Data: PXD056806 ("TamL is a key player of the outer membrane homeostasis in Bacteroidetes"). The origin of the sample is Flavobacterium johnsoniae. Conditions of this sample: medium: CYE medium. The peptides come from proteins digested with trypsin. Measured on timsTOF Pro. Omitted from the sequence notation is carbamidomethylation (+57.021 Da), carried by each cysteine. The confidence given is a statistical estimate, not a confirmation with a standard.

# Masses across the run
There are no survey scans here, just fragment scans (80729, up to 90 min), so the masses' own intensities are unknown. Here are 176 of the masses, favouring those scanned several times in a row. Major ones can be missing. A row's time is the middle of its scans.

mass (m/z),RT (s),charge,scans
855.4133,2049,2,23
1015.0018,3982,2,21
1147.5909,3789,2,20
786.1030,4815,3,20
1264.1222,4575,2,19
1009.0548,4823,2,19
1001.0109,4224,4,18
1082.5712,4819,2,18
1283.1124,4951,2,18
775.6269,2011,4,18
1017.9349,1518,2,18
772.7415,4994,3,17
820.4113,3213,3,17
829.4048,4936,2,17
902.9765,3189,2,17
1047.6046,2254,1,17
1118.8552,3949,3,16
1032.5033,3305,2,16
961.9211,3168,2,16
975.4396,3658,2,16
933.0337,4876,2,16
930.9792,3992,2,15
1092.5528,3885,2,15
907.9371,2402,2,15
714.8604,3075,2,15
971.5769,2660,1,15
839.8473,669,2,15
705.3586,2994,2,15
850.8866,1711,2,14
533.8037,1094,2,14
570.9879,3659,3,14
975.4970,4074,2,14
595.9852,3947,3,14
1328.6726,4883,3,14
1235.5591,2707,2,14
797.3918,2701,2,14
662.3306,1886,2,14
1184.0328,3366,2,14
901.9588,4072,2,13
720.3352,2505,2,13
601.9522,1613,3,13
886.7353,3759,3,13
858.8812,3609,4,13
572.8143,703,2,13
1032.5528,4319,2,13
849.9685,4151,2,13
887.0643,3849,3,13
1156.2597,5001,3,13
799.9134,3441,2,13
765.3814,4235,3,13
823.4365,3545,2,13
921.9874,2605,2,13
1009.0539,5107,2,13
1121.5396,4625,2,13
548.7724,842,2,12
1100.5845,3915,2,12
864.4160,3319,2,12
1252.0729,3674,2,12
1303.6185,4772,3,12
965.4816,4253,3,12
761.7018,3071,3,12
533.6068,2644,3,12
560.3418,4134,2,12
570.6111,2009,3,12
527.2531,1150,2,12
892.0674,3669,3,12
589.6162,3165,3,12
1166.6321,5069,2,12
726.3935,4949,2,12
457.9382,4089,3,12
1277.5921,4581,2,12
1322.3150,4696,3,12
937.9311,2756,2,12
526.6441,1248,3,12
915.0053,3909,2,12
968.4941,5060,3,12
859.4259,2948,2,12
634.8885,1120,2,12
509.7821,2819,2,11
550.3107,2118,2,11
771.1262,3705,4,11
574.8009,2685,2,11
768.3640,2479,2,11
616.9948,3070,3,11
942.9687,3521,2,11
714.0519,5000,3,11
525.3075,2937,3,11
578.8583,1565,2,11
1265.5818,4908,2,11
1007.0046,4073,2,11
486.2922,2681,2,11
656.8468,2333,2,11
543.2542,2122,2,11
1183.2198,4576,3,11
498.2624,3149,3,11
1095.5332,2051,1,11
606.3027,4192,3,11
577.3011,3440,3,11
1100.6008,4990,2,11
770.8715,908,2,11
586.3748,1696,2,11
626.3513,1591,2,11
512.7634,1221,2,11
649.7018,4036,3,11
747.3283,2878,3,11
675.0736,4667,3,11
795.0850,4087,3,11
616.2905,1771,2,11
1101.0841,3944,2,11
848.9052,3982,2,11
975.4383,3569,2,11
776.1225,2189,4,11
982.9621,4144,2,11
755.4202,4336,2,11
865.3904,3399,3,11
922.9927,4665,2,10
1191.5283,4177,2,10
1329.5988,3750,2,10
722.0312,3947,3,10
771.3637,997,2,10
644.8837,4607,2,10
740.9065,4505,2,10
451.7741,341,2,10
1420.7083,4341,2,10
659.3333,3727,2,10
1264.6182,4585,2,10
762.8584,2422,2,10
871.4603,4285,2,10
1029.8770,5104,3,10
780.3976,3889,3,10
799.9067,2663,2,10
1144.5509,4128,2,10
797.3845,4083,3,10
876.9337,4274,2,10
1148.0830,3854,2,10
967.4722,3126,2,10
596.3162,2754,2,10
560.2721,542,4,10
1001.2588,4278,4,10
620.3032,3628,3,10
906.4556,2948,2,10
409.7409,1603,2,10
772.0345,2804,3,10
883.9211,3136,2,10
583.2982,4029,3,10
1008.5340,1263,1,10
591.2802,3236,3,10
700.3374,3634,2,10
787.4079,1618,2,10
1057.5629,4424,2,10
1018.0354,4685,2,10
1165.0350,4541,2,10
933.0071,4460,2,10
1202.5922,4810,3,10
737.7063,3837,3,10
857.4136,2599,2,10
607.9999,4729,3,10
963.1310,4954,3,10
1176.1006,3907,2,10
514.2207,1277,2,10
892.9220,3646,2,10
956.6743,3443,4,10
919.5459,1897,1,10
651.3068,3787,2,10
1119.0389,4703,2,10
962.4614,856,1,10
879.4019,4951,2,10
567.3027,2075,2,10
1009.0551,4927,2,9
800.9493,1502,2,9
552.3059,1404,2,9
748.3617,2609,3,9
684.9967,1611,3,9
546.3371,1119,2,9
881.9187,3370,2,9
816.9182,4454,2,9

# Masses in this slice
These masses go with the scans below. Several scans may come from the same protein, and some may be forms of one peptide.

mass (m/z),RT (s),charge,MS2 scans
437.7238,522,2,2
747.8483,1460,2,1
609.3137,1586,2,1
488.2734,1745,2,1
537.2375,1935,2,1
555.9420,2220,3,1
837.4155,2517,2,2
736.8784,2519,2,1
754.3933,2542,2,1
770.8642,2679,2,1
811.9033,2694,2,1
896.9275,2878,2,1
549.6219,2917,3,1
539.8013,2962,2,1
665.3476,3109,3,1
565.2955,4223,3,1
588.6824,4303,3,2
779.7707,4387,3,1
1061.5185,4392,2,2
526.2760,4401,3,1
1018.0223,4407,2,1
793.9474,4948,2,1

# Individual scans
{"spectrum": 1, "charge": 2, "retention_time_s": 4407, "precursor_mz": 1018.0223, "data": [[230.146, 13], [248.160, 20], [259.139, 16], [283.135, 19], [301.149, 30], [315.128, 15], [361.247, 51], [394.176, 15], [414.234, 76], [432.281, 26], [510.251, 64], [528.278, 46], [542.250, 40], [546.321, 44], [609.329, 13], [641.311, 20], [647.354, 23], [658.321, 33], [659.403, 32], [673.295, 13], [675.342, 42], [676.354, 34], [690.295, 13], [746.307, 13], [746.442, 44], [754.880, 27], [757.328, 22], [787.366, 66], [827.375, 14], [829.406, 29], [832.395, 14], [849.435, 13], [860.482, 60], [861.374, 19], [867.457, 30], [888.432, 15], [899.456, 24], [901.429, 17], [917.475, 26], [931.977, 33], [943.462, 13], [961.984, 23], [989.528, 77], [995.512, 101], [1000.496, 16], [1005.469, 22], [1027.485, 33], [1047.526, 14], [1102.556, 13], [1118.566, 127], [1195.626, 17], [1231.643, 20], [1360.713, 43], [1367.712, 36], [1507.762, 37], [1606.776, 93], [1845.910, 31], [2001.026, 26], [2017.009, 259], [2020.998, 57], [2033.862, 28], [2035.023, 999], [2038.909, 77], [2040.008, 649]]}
Suggested sequence: ATQLNFEIEENSLNAITK - firm, 99%
From: Polynucleotide adenylyltransferase/metal dependent phosphohydrolase (Fjoh_4906, A5FA68)
Labelled peaks:
y2+	248.160
y3+	361.247
y4+	432.281
y5+	546.321
y6+	659.403
y7+	746.442
y8+	860.482
y9+	989.528
y10+	1118.566
y11+	1231.643
y12+	1360.713
y13+	1507.762
y16++	931.977
b3+	301.149
b4+	414.234
b5+	528.278
b6+	675.342
b8+	917.475
y2-H2O+	230.146
y16-NH3+	1845.910
b3-H2O+	283.135
b6-NH3+	658.321
b7-NH3+	787.366
b8-H2O+	899.456
a6+	647.354
p+	2035.023

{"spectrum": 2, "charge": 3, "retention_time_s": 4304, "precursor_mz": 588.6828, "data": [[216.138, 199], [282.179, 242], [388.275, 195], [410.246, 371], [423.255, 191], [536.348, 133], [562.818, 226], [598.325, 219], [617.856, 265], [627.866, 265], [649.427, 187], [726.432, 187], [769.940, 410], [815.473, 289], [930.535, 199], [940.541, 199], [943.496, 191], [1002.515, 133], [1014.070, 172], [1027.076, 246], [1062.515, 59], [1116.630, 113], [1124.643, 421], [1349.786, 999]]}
Suggested sequence: ILSTPKPSSGFLLLYK - good, 90%
From: Polynucleotide adenylyltransferase/metal dependent phosphohydrolase (Fjoh_4906, A5FA68)
Labelled peaks:
y3+	423.255
y4+	536.348
y5+	649.427
y8+	940.541
y10+	1124.643
y10++	562.818
y12+	1349.786
y11-H2O++	617.856

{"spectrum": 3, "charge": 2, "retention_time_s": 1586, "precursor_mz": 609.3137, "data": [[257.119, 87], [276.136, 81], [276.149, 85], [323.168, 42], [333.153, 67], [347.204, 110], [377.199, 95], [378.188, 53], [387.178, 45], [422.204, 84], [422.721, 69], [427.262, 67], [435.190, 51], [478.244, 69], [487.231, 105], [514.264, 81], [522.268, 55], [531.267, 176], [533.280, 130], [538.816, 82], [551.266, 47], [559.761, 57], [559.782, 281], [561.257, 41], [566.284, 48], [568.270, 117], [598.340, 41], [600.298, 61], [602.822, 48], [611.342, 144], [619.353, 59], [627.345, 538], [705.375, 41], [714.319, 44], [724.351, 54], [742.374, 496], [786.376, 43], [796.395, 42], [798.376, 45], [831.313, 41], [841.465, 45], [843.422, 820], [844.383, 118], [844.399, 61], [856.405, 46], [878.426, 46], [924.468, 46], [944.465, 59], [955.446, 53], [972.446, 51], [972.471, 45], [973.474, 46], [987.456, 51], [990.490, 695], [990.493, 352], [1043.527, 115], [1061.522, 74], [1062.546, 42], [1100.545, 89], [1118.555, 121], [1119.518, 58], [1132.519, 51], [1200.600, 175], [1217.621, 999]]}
Suggested sequence: VGAFTDIHTEK - firm, 99%
From: histidine kinase (Fjoh_4842, A5FAC0)
Labelled peaks:
y3+	377.199
y4+	514.264
y5+	627.345
y6+	742.374
y7+	843.422
y8+	990.490
y9+	1061.522
y9++	531.267
y10+	1118.555
y10++	559.782
y6-H2O+	724.351
y8-H2O+	972.471
y8-NH3+	973.474
y8-NH3++	487.231
y9-H2O+	1043.527
y9-H2O++	522.268
y10-H2O+	1100.545
y10-NH3++	551.266
b9-H2O+	924.468
p-H2O++	600.298
p+	1217.621
internal-GAF	276.136
internal-AFTD	435.190

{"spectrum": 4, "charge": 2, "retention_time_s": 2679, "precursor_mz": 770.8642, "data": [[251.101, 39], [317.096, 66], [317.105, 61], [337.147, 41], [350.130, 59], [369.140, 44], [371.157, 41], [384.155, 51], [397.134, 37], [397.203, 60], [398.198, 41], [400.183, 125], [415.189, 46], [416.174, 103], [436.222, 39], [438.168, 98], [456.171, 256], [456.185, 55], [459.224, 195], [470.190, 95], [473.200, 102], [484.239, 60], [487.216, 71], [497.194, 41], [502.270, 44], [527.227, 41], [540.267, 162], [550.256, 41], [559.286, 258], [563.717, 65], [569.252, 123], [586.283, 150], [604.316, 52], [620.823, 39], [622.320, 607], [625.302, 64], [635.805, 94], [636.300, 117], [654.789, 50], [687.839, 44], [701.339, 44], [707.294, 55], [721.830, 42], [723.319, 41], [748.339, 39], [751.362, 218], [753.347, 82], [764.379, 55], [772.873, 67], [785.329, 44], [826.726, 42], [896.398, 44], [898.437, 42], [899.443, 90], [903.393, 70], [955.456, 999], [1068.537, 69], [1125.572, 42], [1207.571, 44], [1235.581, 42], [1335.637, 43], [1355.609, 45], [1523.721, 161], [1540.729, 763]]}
Suggested sequence: VSDNGIGFEPQYSK - firm, 99%
From: histidine kinase (Fjoh_4842, A5FAC0)
Labelled peaks:
y3+	397.203
y5+	622.320
y6+	751.362
y7+	898.437
y8+	955.456
y9+	1068.537
y10+	1125.572
b4+	416.174
b5+	473.200
b6+	586.283
y5-H2O+	604.316
b5-NH3+	456.171
b6-NH3+	569.252
b7-H2O+	625.302
p+	1540.729
internal-YS	251.101
internal-DNGI	400.183

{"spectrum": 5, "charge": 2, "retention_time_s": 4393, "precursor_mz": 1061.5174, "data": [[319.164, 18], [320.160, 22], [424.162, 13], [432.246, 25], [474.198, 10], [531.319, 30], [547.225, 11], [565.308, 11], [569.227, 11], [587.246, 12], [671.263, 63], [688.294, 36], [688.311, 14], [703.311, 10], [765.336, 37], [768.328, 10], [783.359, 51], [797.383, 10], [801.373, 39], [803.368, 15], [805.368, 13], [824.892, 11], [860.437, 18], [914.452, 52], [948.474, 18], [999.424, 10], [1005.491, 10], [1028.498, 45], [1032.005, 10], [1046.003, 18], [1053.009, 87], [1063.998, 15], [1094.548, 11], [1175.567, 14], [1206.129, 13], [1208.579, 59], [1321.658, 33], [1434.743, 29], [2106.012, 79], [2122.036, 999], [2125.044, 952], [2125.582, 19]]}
Suggested sequence: TGANENTIINFSDDVVIDGK - firm, 99%
From: DUF2911 domain-containing protein (SAMN05444388_11577, A0A1M5V0K1)
Labelled peaks:
y3+	319.164
y4+	432.246
y5+	531.319
y8+	860.437
y10+	1094.548
y11+	1208.579
y12+	1321.658
y13+	1434.743
b6+	587.246
b7+	688.294
b8+	801.373
b9+	914.452
b10+	1028.498
b11+	1175.567
b6-H2O+	569.227
b7-NH3+	671.263
b8-H2O+	783.359
p-NH3++	1053.009
p+	2122.036

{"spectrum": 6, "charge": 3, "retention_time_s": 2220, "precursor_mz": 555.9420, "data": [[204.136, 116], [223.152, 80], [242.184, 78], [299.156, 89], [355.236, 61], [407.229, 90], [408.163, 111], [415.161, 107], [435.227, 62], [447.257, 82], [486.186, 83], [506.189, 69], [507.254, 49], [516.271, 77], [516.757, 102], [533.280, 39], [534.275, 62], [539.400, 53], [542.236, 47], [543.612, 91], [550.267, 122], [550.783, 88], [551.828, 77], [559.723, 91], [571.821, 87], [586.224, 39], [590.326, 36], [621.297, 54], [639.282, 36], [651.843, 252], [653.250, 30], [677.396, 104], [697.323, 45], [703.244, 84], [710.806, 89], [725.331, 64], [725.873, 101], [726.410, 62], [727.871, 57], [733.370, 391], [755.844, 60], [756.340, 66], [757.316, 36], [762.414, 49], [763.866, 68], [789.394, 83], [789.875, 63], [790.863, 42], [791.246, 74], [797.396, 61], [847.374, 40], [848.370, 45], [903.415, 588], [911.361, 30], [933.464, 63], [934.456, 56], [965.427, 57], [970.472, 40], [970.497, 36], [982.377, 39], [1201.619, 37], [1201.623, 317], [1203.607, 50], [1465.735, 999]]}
Suggested sequence: AEYTGIKPTGDAEWK - fair, 80%
From: histidine kinase (Fjoh_4842, A5FAC0), if the peptide is right
Labelled peaks:
y4+	533.280
y8+	903.415
y9++	516.271
y11+	1201.623
y12++	651.843
y13+	1465.735
y13++	733.370
y9-H2O++	507.254
p-NH3+++	550.267
internal-YTGI	435.227

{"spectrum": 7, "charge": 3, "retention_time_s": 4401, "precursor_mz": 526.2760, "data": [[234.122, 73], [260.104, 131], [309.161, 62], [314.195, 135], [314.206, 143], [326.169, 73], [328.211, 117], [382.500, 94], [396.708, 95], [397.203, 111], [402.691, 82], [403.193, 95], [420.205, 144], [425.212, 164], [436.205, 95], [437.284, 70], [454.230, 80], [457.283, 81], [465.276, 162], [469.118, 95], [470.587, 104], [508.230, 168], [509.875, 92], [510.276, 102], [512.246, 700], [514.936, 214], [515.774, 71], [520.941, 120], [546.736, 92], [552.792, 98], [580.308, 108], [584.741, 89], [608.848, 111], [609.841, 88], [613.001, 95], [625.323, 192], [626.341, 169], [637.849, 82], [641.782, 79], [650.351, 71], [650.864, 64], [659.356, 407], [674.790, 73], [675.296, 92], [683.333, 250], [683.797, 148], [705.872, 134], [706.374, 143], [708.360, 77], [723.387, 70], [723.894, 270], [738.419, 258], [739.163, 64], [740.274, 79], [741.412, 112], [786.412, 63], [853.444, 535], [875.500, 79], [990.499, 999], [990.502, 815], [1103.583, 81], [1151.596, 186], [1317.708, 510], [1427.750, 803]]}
Suggested sequence: MQTLIHDLLSYSR - firm, 99%
From: histidine kinase (Fjoh_4842, A5FAC0)
Labelled peaks:
y3+	425.212
y4+	512.246
y5+	625.323
y6+	738.419
y7+	853.444
y8+	990.502
y9+	1103.583
y10++	608.848
y11+	1317.708
y11++	659.356
y12++	723.387
b2+	260.104
b7++	420.205
y11-H2O++	650.351
y12-H2O+	1427.750
b6-H2O+	706.374
internal-LLS	314.206

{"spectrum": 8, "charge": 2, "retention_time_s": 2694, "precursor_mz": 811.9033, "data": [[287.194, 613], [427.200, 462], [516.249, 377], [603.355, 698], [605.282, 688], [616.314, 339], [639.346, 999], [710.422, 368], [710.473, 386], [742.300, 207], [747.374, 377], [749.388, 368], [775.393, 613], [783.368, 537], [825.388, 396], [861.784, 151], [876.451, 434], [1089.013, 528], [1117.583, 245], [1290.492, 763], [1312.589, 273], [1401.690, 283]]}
Suggested sequence: DDFKGALTAVDQQSK - good, 90%
From: Lipoprotein (Fjoh_4478, A5FBE8)
Labelled peaks:
y5+	605.282
y7+	775.393
y8+	876.451
y11+	1117.583
b7+	747.374

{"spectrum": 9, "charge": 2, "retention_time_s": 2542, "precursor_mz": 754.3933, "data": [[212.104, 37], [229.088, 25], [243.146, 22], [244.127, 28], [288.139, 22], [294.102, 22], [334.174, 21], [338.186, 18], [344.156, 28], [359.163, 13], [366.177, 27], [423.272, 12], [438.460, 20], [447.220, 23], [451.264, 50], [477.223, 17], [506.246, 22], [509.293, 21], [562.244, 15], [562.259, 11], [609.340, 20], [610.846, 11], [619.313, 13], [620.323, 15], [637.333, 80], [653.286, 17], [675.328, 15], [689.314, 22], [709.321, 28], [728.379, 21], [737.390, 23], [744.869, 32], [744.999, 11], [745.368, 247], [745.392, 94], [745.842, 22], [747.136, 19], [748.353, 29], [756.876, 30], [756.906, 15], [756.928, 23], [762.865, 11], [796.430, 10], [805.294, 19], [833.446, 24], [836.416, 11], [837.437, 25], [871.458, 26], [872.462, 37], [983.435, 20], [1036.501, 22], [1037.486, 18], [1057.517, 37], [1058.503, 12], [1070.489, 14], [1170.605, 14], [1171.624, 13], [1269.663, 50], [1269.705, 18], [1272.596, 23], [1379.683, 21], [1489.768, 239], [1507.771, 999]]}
Suggested sequence: HTVLGEPVLDADNK - firm, 99%
From: histidine kinase (Fjoh_4842, A5FAC0)
Labelled peaks:
y4+	447.220
y5+	562.244
y6+	675.328
y8+	871.458
y10+	1057.517
y11+	1170.605
y12+	1269.663
b3+	338.186
b4+	451.264
b6+	637.333
b8+	833.446
y2-H2O+	243.146
y2-NH3+	244.127
y3-NH3+	359.163
b6-H2O+	619.313
a4+	423.272
p-H2O++	745.392
p+	1507.771

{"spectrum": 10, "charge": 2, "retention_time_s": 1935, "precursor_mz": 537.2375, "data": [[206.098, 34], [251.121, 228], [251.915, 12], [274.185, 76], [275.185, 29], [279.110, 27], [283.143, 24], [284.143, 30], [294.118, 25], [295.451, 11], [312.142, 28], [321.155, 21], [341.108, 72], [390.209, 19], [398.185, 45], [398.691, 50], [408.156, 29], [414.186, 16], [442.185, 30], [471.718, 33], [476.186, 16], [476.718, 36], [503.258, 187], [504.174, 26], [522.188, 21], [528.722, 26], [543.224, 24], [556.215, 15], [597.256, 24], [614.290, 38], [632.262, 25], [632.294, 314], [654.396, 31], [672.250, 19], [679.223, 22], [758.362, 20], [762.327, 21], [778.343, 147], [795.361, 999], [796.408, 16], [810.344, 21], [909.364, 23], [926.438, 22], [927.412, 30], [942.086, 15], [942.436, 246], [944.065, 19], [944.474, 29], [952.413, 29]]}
Suggested sequence: MFYENDVR - firm, 99%
From: Phenylalanine--tRNA ligase alpha subunit (pheS, A5FLW1)
Labelled peaks:
y2+	274.185
y4+	503.258
y5+	632.294
y6+	795.361
y6++	398.185
y7+	942.436
y7++	471.718
b3+	442.185
y5-H2O+	614.290
y6-NH3+	778.343
a2+	251.121
a3+	414.186
p-NH3++	528.722

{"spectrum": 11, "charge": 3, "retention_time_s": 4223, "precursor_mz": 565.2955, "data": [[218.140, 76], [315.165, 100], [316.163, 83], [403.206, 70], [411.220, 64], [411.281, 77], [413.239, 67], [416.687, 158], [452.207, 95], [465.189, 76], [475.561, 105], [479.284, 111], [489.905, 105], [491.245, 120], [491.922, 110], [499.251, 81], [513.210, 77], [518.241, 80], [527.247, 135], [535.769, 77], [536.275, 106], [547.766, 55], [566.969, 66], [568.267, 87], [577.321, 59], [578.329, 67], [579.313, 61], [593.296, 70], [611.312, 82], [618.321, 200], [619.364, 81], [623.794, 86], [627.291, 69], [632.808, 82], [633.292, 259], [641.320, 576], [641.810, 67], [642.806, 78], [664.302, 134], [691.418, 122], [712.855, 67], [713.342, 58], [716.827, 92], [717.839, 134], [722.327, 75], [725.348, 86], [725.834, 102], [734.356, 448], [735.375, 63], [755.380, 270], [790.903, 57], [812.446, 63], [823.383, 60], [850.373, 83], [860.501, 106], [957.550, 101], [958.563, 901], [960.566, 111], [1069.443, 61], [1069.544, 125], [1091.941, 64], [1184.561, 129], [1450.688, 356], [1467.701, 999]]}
Suggested sequence: IIWPDNSIHWVEGK - firm, 99%
From: histidine kinase (Fjoh_4842, A5FAC0)
Labelled peaks:
y5+	618.321
y6+	755.380
y9+	1069.544
y10+	1184.561
y11++	641.320
y12+	1467.701
y12++	734.356
y12+++	489.905
y13++	790.903
y3-H2O+	315.165
y11-NH3++	632.808
y12-NH3+	1450.688
y12-H2O++	725.348
y12-NH3++	725.834
internal-WPDN	513.210
internal-PDNSI	527.247
internal-PDNSIH	664.302

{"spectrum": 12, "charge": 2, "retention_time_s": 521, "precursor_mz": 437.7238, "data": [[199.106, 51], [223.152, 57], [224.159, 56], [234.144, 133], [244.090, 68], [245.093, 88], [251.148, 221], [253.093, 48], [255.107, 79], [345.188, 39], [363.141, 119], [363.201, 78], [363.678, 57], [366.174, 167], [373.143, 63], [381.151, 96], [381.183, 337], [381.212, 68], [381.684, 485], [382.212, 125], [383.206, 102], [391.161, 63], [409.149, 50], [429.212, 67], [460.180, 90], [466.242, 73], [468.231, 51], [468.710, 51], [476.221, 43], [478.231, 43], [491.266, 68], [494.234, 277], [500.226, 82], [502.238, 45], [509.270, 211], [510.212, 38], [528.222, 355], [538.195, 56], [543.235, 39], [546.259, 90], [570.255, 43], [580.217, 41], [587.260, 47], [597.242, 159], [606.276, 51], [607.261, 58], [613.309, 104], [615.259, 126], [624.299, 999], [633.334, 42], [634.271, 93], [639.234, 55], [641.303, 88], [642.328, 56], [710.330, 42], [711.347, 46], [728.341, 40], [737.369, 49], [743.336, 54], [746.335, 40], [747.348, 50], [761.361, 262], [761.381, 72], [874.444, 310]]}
Suggested sequence: LHDQFSK - firm, 99%
From: Phosphatidylglycerol--prolipoprotein diacylglyceryl transferase (lgt, A0A1M7C0U2)
Labelled peaks:
y2+	234.144
y3+	381.212
y4+	509.270
y5+	624.299
y6+	761.361
y6++	381.183
b2+	251.148
b3+	366.174
b4+	494.234
b5+	641.303
b6+	728.341
y3-H2O+	363.201
y4-H2O+	491.266
y5-NH3+	607.261
y6-H2O+	743.336
b4-H2O+	476.221
b6-H2O+	710.330
a2+	223.152
a4+	466.242
a5+	613.309
p-NH3++	429.212
p+	874.444
internal-DQ	244.090
internal-HD	253.093
internal-HDQ	381.151
internal-DQF	391.161
internal-HDQF	528.222

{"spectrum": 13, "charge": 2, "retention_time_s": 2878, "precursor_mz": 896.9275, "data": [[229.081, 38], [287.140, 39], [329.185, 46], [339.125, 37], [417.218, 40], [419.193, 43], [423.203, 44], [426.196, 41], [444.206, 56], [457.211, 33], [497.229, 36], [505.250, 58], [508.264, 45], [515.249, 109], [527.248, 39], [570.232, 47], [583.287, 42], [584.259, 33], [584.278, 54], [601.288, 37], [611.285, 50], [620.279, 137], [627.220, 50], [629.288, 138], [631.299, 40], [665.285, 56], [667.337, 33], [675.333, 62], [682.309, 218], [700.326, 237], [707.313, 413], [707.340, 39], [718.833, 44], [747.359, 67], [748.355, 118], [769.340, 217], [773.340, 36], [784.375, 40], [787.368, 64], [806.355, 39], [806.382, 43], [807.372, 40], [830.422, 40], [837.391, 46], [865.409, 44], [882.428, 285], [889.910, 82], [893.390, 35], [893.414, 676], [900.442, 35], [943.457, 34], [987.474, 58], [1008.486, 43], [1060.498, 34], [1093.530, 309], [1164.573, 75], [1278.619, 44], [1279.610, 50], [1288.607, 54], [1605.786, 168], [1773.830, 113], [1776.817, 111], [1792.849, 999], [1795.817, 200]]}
Suggested sequence: ADIGSANASISVSDAQMR - firm, 99%
From: Membrane fusion protein, multidrug efflux system (SAMN05444388_102477, A0A1M5JDU9)
Labelled peaks:
y4+	505.250
y5+	620.279
y6+	707.313
y7+	806.382
y8+	893.414
y10+	1093.530
y11+	1164.573
y12+	1278.619
y13++	675.333
y14++	718.833
y15++	747.359
b5+	444.206
b6+	515.249
b7+	629.288
b8+	700.326
b9+	787.368
b10+	900.442
b11+	987.474
b14+	1288.607
y12-NH3++	631.299
b5-H2O+	426.196
b6-H2O+	497.229
b7-H2O+	611.285
b8-H2O+	682.309
b9-H2O+	769.340
b10-H2O+	882.428
p+	1792.849
internal-IGSA	329.185

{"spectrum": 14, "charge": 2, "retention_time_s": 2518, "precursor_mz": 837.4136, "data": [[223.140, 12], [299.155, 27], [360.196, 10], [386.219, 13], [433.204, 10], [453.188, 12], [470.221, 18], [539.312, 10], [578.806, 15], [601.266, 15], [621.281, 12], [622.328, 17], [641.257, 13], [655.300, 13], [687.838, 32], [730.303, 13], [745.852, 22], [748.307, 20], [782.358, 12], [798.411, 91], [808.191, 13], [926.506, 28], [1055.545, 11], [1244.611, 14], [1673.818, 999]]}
Suggested sequence: ALDMSTEKPYYVTR - good, 90%
From: DUF2911 domain-containing protein (SAMN05444388_11577, A0A1M5V0K1)
Labelled peaks:
y6+	798.411
y7+	926.506
y8+	1055.545
y9++	578.806
y10++	622.328
y11++	687.838
b7+	748.307
b6-H2O+	601.266
b7-H2O+	730.303
p+	1673.818

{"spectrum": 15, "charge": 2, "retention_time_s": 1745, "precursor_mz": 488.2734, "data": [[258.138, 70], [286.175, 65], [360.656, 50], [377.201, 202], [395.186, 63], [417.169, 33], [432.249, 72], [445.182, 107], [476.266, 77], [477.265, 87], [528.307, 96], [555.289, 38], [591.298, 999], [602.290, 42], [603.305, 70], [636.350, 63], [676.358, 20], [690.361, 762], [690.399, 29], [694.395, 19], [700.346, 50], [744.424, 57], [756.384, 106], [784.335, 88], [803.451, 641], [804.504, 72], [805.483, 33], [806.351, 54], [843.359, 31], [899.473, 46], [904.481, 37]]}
Suggested sequence: ATIVDVTEK - firm, 99%
From: histidine kinase (Fjoh_4842, A5FAC0)
Labelled peaks:
y3+	377.201
y4+	476.266
y5+	591.298
y6+	690.361
y7+	803.451
y8+	904.481
b3+	286.175

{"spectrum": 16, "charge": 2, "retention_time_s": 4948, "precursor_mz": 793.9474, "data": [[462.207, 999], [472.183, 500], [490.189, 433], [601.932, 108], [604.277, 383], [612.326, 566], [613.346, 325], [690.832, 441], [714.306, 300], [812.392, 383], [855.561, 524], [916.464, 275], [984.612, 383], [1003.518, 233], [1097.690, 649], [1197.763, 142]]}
Suggested sequence: GSDMVIEIANLALLK - tentative, 60%
From: histidine kinase (Fjoh_4842, A5FAC0), if the peptide is right
Labelled peaks:
y8+	855.561
y9+	984.612
y10+	1097.690
b5+	490.189
b5-H2O+	472.183
b7-H2O+	714.306

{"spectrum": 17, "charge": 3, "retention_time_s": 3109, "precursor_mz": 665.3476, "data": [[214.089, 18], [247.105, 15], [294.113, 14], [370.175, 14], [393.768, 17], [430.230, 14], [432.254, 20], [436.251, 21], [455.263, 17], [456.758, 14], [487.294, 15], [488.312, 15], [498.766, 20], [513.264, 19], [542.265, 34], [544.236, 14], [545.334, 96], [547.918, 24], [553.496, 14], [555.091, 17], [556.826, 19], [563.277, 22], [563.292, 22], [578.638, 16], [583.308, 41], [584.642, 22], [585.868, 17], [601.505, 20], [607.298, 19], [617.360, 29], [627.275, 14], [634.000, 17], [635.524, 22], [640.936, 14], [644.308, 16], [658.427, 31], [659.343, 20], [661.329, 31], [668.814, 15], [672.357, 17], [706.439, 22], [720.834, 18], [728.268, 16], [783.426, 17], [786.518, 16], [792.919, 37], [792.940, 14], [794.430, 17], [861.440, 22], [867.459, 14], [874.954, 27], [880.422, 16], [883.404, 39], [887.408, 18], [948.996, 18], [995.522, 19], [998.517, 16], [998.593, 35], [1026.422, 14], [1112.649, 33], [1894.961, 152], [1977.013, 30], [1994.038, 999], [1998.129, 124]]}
Suggested sequence: VFYDKNDNPDKLIGTVR - firm, 99%
From: histidine kinase (Fjoh_4842, A5FAC0)
Labelled peaks:
y4+	432.254
y5+	545.334
y6+	658.427
y7+	786.518
y7++	393.768
y9+	998.593
y10+	1112.649
y10++	556.826
y14++	792.919
y16+	1894.961
b11++	668.814
p-H2O+++	659.343
p+	1994.038

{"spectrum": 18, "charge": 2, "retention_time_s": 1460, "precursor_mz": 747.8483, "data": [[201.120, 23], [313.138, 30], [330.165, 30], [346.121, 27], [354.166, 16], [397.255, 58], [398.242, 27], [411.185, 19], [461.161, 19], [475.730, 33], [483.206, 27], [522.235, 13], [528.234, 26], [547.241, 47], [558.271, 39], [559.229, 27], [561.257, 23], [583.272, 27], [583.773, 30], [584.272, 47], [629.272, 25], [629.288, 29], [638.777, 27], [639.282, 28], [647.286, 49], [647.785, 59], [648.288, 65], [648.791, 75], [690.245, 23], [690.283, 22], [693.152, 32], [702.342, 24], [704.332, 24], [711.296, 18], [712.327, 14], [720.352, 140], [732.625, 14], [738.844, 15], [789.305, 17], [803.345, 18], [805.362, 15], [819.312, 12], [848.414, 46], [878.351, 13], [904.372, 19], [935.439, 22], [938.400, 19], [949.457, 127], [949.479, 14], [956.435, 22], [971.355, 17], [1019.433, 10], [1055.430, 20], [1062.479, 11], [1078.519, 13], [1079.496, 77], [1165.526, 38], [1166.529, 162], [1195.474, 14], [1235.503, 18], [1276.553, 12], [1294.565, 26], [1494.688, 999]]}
Suggested sequence: SLESETQYCHIK - firm, 99%
From: histidine kinase (Fjoh_4842, A5FAC0)
Labelled peaks:
y3+	397.255
y5+	720.352
y6+	848.414
y7+	949.457
y8+	1078.519
y9+	1165.526
y9++	583.272
y10+	1294.565
y10++	647.785
y11++	704.332
b2+	201.120
b3+	330.165
b6+	647.286
b8+	938.400
b10+	1235.503
y10-H2O+	1276.553
y10-H2O++	638.777
y10-NH3++	639.282
b5-H2O+	528.234
b6-H2O+	629.272
p-H2O++	738.844
p+	1494.688
internal-ESE	346.121
internal-YCH	461.161
y9++ isotope	583.773
y10++ isotope	648.288
y10++ 2nd isotope	648.791

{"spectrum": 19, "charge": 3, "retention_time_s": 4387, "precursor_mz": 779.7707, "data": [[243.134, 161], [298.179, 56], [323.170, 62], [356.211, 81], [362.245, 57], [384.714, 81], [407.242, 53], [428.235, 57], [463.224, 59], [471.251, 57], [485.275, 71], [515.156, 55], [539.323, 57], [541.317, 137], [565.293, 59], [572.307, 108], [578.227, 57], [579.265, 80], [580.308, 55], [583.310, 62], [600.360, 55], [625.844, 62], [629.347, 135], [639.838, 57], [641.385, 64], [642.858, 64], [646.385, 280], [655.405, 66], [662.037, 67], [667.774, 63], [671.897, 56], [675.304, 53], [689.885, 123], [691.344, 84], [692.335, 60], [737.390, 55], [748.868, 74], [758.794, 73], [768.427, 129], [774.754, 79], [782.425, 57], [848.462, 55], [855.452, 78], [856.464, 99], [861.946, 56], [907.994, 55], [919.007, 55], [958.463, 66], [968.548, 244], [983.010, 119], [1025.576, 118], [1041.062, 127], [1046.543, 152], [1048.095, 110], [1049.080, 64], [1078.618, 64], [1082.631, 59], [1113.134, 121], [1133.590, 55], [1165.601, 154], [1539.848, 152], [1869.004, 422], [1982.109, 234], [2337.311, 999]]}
Suggested sequence: LEILGNYKDPIILSHEEILK - firm, 99%
From: histidine kinase (Fjoh_4842, A5FAC0)
Labelled peaks:
y6+	768.427
y6++	384.714
y7+	855.452
y7++	428.235
y8+	968.548
y9++	541.317
y11++	646.385
y16+	1869.004
y17+	1982.109
y18++	1048.095
b2+	243.134
b3+	356.211
b9+	1046.543
b10++	572.307
b17++	983.010
p+	2337.311

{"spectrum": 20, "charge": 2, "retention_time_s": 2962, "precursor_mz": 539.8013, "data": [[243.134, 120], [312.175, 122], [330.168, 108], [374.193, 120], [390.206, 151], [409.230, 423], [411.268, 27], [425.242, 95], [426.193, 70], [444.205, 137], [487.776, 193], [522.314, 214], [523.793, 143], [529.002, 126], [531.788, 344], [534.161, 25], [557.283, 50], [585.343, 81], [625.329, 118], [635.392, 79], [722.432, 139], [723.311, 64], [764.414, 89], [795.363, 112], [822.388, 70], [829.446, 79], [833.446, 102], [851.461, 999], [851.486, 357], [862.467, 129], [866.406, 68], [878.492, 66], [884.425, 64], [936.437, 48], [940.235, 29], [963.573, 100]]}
Suggested sequence: NIESLIPHR - firm, 99%
From: Beta-hydroxyacyl-(Acyl-carrier-protein) dehydratase, FabA/FabZ (Fjoh_4689, A5FAT7)
Labelled peaks:
y2+	312.175
y3+	409.230
y4+	522.314
y5+	635.392
y6+	722.432
y7+	851.486
b4+	444.205
b5+	557.283
y7-H2O+	833.446
b4-H2O+	426.193

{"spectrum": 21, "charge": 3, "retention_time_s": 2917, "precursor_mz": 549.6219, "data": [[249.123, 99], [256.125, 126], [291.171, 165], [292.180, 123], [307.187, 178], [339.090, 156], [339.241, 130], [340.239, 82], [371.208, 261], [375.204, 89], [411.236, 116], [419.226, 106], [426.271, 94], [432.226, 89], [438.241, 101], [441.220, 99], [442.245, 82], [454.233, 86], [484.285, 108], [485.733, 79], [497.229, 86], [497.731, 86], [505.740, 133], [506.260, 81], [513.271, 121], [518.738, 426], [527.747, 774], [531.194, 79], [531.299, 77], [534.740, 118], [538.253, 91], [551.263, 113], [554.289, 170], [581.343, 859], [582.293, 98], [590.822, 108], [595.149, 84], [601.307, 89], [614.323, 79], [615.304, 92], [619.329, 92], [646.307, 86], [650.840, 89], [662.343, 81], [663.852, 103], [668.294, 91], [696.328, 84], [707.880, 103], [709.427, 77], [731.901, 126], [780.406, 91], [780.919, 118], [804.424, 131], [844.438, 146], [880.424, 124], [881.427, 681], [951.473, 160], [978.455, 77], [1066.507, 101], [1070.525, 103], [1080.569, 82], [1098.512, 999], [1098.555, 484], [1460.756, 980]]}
Suggested sequence: SVFSKPASFDPIKSH - firm, 99%
From: Uncharacterized protein (Fjoh_0865, A5FLM0)
Labelled peaks:
y3+	371.208
y4+	484.285
y5+	581.343
y5++	291.171
y10+	1098.555
y13+	1460.756
y14++	780.406
b8+	804.424
b10+	1066.507
b11++	582.293
y10-H2O+	1080.569
b5-H2O+	531.299
internal-PIK	339.241
internal-PIKS	426.271

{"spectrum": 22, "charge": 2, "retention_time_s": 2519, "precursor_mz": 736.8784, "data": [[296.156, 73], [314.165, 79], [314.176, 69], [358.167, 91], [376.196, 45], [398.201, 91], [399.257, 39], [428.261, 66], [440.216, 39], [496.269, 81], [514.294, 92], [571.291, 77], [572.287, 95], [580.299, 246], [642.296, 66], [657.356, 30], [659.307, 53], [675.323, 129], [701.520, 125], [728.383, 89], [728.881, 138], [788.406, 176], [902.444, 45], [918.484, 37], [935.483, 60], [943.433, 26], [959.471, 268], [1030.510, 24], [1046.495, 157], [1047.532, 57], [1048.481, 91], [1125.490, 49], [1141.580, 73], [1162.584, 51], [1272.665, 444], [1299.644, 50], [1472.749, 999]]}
Suggested sequence: EAILSGNLHYEAR - firm, 99%
From: histidine kinase (Fjoh_4842, A5FAC0)
Labelled peaks:
y5+	675.323
y6+	788.406
y7+	902.444
y8+	959.471
y9+	1046.495
y10++	580.299
y11+	1272.665
b3+	314.176
b5+	514.294
b9+	935.483
y3-NH3+	358.167
y10-H2O+	1141.580
y10-H2O++	571.291
b3-H2O+	296.156
b5-H2O+	496.269
b9-NH3+	918.484
p+	1472.749

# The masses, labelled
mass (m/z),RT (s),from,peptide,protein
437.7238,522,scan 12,LHDQFSK,lgt
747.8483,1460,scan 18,SLESETQYCHIK,histidine kinase (A5FAC0)
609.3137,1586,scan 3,VGAFTDIHTEK,histidine kinase (A5FAC0)
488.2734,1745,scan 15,ATIVDVTEK,histidine kinase (A5FAC0)
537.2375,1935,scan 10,MFYENDVR,pheS
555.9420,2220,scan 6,AEYTGIKPTGDAEWK (uncertain),"histidine kinase (A5FAC0), if the peptide is right"
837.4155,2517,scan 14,ALDMSTEKPYYVTR,DUF2911 domain-containing protein (A0A1M5V0K1)
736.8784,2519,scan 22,EAILSGNLHYEAR,histidine kinase (A5FAC0)
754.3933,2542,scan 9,HTVLGEPVLDADNK,histidine kinase (A5FAC0)
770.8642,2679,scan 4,VSDNGIGFEPQYSK,histidine kinase (A5FAC0)
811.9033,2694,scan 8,DDFKGALTAVDQQSK,Lipoprotein (A5FBE8)
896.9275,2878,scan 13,ADIGSANASISVSDAQMR,"Membrane fusion protein, multidrug efflux system (A0A1M5JDU9)"
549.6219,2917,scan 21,SVFSKPASFDPIKSH,Uncharacterized protein (A5FLM0)
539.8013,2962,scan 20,NIESLIPHR,"Beta-hydroxyacyl-(Acyl-carrier-protein) dehydratase, FabA/FabZ (A5FAT7)"
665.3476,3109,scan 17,VFYDKNDNPDKLIGTVR,histidine kinase (A5FAC0)
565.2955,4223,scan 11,IIWPDNSIHWVEGK,histidine kinase (A5FAC0)
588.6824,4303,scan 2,ILSTPKPSSGFLLLYK,Polynucleotide adenylyltransferase/metal dependent phosphohydrolase (A5FA68)
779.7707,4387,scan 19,LEILGNYKDPIILSHEEILK,histidine kinase (A5FAC0)
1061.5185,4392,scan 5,TGANENTIINFSDDVVIDGK,DUF2911 domain-containing protein (A0A1M5V0K1)
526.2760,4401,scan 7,MQTLIHDLLSYSR,histidine kinase (A5FAC0)
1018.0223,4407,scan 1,ATQLNFEIEENSLNAITK,Polynucleotide adenylyltransferase/metal dependent phosphohydrolase (A5FA68)
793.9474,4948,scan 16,GSDMVIEIANLALLK (uncertain),"histidine kinase (A5FAC0), if the peptide is right"

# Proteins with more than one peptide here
- Scans 1 and 2: 2 peptides of Polynucleotide adenylyltransferase/metal dependent phosphohydrolase (Fjoh_4906, A5FA68). These scans cover residues 200-217 and 237-252 of its 495 residues.
- Scans 3, 4, 7, 9, 11, 15, 17, 18, 19 and 22: 10 peptides of histidine kinase (Fjoh_4842, A5FAC0). These scans cover residues 592-611, 627-653, 656-672, 801-809, 906-919, 924-934, 1158-1170 and 1259-1284 of its 1339 residues. Scans 6 and 16 may belong here too.
- Scans 5 and 14: 2 peptides of DUF2911 domain-containing protein (SAMN05444388_11577, A0A1M5V0K1). These scans cover residues 68-87 and 220-233 of its 280 residues.